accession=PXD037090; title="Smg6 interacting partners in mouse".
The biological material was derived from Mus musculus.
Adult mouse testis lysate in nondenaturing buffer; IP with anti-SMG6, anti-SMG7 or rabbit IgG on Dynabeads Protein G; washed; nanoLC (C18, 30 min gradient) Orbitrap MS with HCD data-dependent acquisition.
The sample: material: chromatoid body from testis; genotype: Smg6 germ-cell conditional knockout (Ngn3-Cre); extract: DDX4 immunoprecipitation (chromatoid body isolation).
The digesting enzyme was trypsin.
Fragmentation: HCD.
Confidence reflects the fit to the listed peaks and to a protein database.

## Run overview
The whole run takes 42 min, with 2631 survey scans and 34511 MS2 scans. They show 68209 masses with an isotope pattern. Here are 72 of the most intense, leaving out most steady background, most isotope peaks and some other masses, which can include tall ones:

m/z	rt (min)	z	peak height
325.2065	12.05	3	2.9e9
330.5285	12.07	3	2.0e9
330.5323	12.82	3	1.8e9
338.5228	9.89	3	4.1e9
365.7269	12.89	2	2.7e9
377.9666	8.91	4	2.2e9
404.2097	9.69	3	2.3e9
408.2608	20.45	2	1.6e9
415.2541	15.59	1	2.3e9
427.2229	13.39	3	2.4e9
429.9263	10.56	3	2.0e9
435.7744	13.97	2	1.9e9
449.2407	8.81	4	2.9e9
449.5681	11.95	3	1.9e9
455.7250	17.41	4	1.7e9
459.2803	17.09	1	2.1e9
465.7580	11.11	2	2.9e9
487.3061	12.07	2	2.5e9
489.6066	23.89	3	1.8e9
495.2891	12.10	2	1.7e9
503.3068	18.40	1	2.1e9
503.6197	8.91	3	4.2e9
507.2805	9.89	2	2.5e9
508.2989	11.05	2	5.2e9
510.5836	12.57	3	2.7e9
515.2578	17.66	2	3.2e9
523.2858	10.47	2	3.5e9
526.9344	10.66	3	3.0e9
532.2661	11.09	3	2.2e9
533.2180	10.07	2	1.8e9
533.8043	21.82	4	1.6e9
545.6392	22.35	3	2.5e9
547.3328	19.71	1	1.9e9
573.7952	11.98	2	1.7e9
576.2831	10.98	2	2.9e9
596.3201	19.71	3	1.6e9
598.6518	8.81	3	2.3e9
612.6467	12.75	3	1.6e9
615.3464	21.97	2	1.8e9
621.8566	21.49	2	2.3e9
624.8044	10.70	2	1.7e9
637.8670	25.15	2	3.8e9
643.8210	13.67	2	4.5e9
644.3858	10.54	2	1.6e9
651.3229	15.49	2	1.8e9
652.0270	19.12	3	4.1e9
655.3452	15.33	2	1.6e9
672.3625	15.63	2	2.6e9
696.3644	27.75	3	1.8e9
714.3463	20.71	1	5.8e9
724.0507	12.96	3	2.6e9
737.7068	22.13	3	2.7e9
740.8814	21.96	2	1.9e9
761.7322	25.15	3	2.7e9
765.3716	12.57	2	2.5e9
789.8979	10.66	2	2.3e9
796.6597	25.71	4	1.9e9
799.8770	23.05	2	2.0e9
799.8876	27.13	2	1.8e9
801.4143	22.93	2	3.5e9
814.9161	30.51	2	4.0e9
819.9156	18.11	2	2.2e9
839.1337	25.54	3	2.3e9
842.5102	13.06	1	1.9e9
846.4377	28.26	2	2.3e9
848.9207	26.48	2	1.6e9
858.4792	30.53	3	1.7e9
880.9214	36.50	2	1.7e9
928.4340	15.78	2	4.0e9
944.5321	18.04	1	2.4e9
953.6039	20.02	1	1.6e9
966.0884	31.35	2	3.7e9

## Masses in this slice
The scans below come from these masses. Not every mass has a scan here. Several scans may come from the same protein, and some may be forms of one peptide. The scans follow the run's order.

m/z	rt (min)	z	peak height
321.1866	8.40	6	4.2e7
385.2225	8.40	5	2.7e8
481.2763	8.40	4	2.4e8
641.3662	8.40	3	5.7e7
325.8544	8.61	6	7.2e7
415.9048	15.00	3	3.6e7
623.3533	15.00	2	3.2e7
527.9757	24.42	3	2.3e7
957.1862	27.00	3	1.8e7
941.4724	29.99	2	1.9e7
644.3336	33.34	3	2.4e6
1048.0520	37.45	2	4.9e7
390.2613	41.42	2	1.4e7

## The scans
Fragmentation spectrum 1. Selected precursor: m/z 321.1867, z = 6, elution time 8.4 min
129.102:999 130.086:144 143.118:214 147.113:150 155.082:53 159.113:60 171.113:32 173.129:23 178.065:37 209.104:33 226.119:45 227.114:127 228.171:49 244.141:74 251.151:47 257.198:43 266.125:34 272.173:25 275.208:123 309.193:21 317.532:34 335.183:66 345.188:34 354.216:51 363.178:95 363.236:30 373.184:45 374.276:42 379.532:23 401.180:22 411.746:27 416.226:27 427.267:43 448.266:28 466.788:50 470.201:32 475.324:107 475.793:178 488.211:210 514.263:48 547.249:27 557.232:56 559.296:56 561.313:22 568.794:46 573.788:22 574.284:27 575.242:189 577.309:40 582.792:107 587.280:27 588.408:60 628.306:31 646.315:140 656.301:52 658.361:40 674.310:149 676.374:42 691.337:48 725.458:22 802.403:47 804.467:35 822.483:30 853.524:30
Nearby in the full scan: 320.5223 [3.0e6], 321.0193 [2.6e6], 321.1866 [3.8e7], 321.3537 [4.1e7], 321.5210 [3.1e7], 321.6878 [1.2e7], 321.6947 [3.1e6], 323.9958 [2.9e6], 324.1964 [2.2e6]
Proposed sequence: AVSREDSVKPGAHLTVKK
P(correct): 0.99
From: Heterogeneous nuclear ribonucleoprotein A3 (Hnrnpa3, Q8BG05)
Ion assignments: [(129.10, "y1-H2O"), (143.12, "a2"), (488.21, "internal SRED"), (475.79, "y9++"), (147.11, "y1"), (130.09, "y1-NH3"), (275.21, "y2"), (475.32, "y4"), (363.18, "internal PGAH"), (588.41, "y5"), (159.11, "y4+++"), (354.22, "internal KPGA"), (466.79, "y9-H2O++"), (226.12, "internal PGA"), (373.18, "internal SRE"), (427.27, "y8++"), (257.20, "y2-H2O"), (374.28, "y3"), (577.31, "internal PGAHLT"), (266.13, "internal GAH"), (317.53, "y9+++"), (171.11, "b2"), (853.52, "y8"), (363.24, "y6++"), (401.18, "internal RED")]

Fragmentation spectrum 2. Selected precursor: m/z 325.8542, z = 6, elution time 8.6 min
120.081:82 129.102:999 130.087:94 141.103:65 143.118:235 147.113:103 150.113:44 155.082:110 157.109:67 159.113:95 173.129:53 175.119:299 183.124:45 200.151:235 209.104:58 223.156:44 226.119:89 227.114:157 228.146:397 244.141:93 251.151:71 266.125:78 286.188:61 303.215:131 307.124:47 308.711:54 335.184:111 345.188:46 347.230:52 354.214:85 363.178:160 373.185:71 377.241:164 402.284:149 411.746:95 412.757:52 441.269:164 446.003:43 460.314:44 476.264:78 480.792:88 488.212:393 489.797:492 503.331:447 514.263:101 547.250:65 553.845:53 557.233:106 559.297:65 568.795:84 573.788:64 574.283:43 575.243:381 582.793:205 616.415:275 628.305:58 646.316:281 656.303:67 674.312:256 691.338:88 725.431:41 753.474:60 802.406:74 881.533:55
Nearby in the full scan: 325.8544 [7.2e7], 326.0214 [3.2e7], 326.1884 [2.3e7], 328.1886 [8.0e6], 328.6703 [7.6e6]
Proposed sequence: not identified

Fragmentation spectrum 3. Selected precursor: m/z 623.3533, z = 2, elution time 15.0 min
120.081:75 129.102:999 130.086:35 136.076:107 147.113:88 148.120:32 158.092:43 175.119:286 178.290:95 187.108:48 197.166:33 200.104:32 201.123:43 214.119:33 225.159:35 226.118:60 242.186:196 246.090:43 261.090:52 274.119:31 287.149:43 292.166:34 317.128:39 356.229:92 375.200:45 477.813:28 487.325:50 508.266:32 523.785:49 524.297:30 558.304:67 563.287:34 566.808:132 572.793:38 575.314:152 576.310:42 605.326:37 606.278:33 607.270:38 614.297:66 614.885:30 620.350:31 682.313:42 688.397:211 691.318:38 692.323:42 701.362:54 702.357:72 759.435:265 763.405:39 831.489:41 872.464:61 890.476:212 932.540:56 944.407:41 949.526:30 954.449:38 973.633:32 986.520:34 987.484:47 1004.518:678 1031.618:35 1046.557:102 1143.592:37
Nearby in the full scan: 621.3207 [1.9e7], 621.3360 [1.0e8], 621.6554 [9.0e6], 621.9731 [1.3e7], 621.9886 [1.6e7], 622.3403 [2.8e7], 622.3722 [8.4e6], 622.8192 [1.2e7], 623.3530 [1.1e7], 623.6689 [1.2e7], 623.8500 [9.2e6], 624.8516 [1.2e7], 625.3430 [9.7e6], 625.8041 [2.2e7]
Proposed sequence: LKNMALSIAER
P(correct): 0.99
From: Nuclear pore complex protein Nup93 (Nup93, Q8BJ71)
Ion assignments: [(1004.52, "y9"), (175.12, "y1"), (759.44, "y7"), (890.48, "y8"), (688.40, "y6"), (242.19, "b2"), (575.31, "y5"), (566.81, "y10++"), (356.23, "b3"), (558.30, "b5"), (872.46, "y8-H2O"), (987.48, "y9-NH3"), (375.20, "y3"), (158.09, "y1-NH3"), (201.12, "internal LS"), (246.09, "internal NM"), (317.13, "internal NMA"), (225.16, "b2-NH3")]

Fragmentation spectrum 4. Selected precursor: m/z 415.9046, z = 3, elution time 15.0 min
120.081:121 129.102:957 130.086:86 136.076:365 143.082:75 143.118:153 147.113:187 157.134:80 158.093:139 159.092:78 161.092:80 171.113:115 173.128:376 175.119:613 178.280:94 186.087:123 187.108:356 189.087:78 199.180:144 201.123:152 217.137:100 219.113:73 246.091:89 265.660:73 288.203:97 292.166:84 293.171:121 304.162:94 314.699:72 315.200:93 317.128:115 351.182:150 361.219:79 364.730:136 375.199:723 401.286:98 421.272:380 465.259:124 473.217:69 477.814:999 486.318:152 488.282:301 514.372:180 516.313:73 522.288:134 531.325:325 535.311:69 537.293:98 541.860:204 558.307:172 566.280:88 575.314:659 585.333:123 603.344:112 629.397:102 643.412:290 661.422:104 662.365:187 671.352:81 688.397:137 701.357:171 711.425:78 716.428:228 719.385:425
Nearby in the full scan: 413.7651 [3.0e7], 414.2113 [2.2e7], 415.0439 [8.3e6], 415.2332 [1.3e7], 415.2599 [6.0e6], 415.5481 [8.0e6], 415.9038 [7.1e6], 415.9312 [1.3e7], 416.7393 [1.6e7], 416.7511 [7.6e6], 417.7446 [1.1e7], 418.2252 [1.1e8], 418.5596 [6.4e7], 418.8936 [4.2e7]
The same neutral mass as scan 3, in a different charge state and at about the same time. The peaks in common include scan 3's b5, y1, y3, y5 and y6.
Proposed sequence: LKNMALSIAER
P(correct): 0.99
From: Nuclear pore complex protein Nup93 (Nup93, Q8BJ71)
Ion assignments: [(375.20, "y3"), (575.31, "y5"), (175.12, "y1"), (488.28, "y4"), (558.31, "b5"), (158.09, "y1-NH3"), (688.40, "y6"), (317.13, "internal NMA"), (304.16, "y2")]

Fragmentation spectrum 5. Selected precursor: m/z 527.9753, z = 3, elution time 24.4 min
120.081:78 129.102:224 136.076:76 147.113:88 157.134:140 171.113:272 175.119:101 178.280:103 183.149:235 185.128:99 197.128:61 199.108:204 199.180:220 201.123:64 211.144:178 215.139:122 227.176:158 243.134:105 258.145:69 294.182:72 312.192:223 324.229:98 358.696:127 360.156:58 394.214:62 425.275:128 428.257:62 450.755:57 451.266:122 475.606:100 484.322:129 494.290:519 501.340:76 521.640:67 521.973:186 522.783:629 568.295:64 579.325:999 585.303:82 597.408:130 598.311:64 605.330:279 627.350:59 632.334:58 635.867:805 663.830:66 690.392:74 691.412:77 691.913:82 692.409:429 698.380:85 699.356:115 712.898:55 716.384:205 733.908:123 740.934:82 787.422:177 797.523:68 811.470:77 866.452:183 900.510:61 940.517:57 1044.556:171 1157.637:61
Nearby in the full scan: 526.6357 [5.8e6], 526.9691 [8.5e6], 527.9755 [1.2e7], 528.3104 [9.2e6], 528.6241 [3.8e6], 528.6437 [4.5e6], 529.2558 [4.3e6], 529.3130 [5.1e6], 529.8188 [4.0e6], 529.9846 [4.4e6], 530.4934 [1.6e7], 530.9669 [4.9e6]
Proposed sequence: TPILLGSLAHQIYR
P(correct): 0.99
From: 3-hydroxyisobutyrate dehydrogenase, mitochondrial (Hibadh, Q99L13)
Ion assignments: [(579.33, "y4"), (635.87, "y11++"), (522.78, "y9++"), (494.29, "y13+++"), (692.41, "y12++"), (171.11, "a2"), (183.15, "internal PI-CO"), (312.19, "b3"), (199.18, "internal IL-CO"), (716.38, "y5"), (199.11, "b2"), (521.97, "precursor-H2O+++"), (211.14, "internal PI"), (787.42, "y6"), (1044.56, "y9"), (227.18, "internal IL"), (157.13, "internal LA-CO"), (425.28, "b4"), (358.70, "y5++"), (451.27, "y3"), (699.36, "y5-NH3"), (175.12, "y1"), (185.13, "internal LA"), (324.23, "internal PIL"), (740.93, "y13++"), (136.08, "Imm-Y"), (294.18, "b3-H2O"), (258.15, "internal LGS"), (201.12, "internal SL"), (394.21, "y6++"), (900.51, "y7"), (1157.64, "y10"), (627.35, "y11-NH3++"), (450.76, "y7++")]

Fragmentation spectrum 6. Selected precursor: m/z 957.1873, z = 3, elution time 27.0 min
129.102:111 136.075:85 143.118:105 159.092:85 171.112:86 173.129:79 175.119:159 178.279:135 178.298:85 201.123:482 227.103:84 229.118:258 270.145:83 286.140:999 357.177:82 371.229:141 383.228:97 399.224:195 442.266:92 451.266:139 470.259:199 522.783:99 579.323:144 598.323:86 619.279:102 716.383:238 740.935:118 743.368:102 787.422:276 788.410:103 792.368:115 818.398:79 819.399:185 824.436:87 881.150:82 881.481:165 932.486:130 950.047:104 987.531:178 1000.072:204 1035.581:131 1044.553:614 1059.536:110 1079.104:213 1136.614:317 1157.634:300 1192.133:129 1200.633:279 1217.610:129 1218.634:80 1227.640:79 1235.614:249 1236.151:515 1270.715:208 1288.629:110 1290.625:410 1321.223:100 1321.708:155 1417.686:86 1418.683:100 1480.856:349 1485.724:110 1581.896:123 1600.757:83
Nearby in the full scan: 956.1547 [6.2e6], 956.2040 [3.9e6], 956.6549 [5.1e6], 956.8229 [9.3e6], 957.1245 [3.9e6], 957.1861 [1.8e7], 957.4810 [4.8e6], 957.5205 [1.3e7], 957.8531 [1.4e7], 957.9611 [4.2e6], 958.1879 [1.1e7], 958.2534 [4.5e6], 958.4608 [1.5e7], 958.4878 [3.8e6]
Compared with scan 5, the neutral mass is about 1287.64 Da heavier. Shared peaks include that scan's y3, y4, y5, y6, y9, y9++, y10 and y13++.
Proposed sequence: DLGLAQDSATSTKTPILLGSLAHQIYR
P(correct): 0.99
From: 3-hydroxyisobutyrate dehydrogenase, mitochondrial (Hibadh, Q99L13)
Ion assignments: [(286.14, "b3"), (1044.55, "y9"), (1236.15, "y23++"), (201.12, "a2"), (1480.86, "y13"), (1136.61, "y21++"), (1157.63, "y10"), (1200.63, "y22++"), (787.42, "y6"), (229.12, "b2"), (716.38, "y5"), (1079.10, "y20++"), (1270.72, "y11"), (1000.07, "y18++"), (470.26, "b5"), (399.22, "b4"), (987.53, "y8"), (881.48, "y25+++ 13C"), (175.12, "y1"), (579.32, "y4"), (371.23, "a4"), (451.27, "y3"), (1035.58, "y19++"), (1192.13, "y22-NH3++"), (1581.90, "y14"), (740.94, "y13++"), (1288.63, "b13"), (143.12, "internal LG-CO"), (1321.22, "y25++"), (522.78, "y9++"), (442.27, "a5"), (598.32, "b6"), (171.11, "internal LG"), (136.08, "Imm-Y"), (881.15, "y25+++"), (1227.64, "y23-NH3++")]

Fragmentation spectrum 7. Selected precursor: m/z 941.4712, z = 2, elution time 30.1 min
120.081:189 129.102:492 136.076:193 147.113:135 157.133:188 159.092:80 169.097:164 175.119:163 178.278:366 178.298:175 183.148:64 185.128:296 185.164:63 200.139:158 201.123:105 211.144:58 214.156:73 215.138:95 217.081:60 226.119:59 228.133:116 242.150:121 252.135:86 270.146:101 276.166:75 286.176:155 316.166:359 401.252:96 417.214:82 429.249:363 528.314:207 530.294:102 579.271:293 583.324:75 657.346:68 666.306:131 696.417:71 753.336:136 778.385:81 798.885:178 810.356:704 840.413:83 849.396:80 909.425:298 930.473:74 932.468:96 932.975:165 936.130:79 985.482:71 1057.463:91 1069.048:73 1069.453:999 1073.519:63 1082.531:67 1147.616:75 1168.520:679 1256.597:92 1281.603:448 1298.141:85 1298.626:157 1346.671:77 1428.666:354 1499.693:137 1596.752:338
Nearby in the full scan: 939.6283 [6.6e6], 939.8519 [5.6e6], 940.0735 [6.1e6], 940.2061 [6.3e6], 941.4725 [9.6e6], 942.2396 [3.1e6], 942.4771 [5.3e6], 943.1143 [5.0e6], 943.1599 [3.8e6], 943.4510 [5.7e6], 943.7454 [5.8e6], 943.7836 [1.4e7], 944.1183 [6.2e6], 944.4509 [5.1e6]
Proposed sequence: ALTPAFLVC[Carbamidomethyl]VGSSPFC[Carbamidomethyl]R
P(correct): 0.99
From: Tetratricopeptide repeat protein 4 (Ttc4, Q8R3H9)
Ion assignments: [(1069.45, "y9"), (810.36, "y7"), (1168.52, "y10"), (1281.60, "y11"), (429.25, "internal PAFL"), (316.17, "internal PAF"), (1428.67, "y12"), (1596.75, "y14"), (909.43, "y8"), (185.13, "b2"), (579.27, "y4"), (528.31, "internal PAFLV"), (120.08, "Imm-F"), (157.13, "a2"), (798.89, "y14++"), (932.98, "precursor-H2O++ 13C"), (169.10, "internal PA"), (175.12, "y1"), (286.18, "b3"), (1499.69, "y13"), (753.34, "y6"), (666.31, "y5"), (270.15, "internal TPA"), (932.47, "precursor-H2O++"), (215.14, "internal LT"), (252.14, "internal TPA-H2O"), (840.41, "y15-H2O++"), (417.21, "internal TPAF"), (583.32, "b6-H2O")]

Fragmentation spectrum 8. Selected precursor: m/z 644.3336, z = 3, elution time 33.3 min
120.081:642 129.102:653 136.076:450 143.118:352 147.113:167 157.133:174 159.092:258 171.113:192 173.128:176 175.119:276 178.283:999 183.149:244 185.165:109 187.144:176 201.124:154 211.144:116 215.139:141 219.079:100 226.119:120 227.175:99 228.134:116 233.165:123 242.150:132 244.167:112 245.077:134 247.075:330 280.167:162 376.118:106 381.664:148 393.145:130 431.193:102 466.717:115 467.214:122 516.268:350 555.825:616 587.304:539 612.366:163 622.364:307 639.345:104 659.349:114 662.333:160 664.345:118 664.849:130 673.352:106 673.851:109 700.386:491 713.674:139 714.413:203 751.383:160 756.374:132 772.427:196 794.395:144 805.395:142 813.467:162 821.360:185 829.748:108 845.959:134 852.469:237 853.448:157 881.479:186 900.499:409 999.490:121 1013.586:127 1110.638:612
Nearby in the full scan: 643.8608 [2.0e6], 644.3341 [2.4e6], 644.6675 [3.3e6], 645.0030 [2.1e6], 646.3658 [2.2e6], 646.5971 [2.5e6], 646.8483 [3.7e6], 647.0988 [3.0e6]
Proposed sequence: MDEQGFLPISLIAGFHR
P(correct): 0.99
From: La ribonucleoprotein 1B (Larp1b, F6U5V1)
Ion assignments: [(120.08, "Imm-F"), (555.83, "y10++"), (1110.64, "y10"), (587.30, "y5"), (700.39, "y6"), (900.50, "y8"), (516.27, "y4"), (247.08, "b2"), (175.12, "y1"), (714.41, "y13++"), (821.36, "b7"), (612.37, "y11++"), (813.47, "y7"), (242.15, "internal IAG"), (1013.59, "y9"), (376.12, "b3"), (219.08, "a2")]

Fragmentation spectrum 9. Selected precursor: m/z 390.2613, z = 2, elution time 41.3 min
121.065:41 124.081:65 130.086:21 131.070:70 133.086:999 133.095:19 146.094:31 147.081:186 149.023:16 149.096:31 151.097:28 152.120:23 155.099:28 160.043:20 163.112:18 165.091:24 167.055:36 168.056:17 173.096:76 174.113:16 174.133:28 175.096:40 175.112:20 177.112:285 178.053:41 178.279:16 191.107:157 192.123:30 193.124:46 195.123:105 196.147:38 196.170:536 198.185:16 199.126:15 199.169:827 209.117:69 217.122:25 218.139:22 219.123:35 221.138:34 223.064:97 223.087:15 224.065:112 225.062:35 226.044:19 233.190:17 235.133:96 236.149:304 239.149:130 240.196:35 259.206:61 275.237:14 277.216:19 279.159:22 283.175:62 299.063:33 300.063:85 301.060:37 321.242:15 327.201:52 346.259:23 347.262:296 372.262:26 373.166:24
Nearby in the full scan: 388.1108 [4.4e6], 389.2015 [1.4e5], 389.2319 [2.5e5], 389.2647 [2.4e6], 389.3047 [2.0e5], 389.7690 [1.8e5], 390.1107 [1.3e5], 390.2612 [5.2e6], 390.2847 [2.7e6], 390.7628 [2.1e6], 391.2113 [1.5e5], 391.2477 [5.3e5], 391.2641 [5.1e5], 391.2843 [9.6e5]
Proposed sequence: unidentified

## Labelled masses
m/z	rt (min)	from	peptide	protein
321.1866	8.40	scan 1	AVSREDSVKPGAHLTVKK	Hnrnpa3
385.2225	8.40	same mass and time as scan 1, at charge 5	AVSREDSVKPGAHLTVKK	Hnrnpa3
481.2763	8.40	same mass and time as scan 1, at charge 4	AVSREDSVKPGAHLTVKK	Hnrnpa3
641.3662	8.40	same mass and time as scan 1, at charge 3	AVSREDSVKPGAHLTVKK	Hnrnpa3
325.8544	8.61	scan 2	unknown	-
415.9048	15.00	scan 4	LKNMALSIAER	Nup93
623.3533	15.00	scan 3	LKNMALSIAER	Nup93
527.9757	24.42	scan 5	TPILLGSLAHQIYR	Hibadh
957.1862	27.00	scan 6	DLGLAQDSATSTKTPILLGSLAHQIYR	Hibadh
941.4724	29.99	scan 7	ALTPAFLVC[Carbamidomethyl]VGSSPFC[Carbamidomethyl]R	Ttc4
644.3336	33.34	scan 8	MDEQGFLPISLIAGFHR	Larp1b
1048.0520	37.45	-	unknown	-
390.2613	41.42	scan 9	unknown	-

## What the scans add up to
- Scans 5 and 6: 2 peptides of 3-hydroxyisobutyrate dehydrogenase, mitochondrial (Hibadh, Q99L13). These scans cover residues 284-310 of its 335 residues.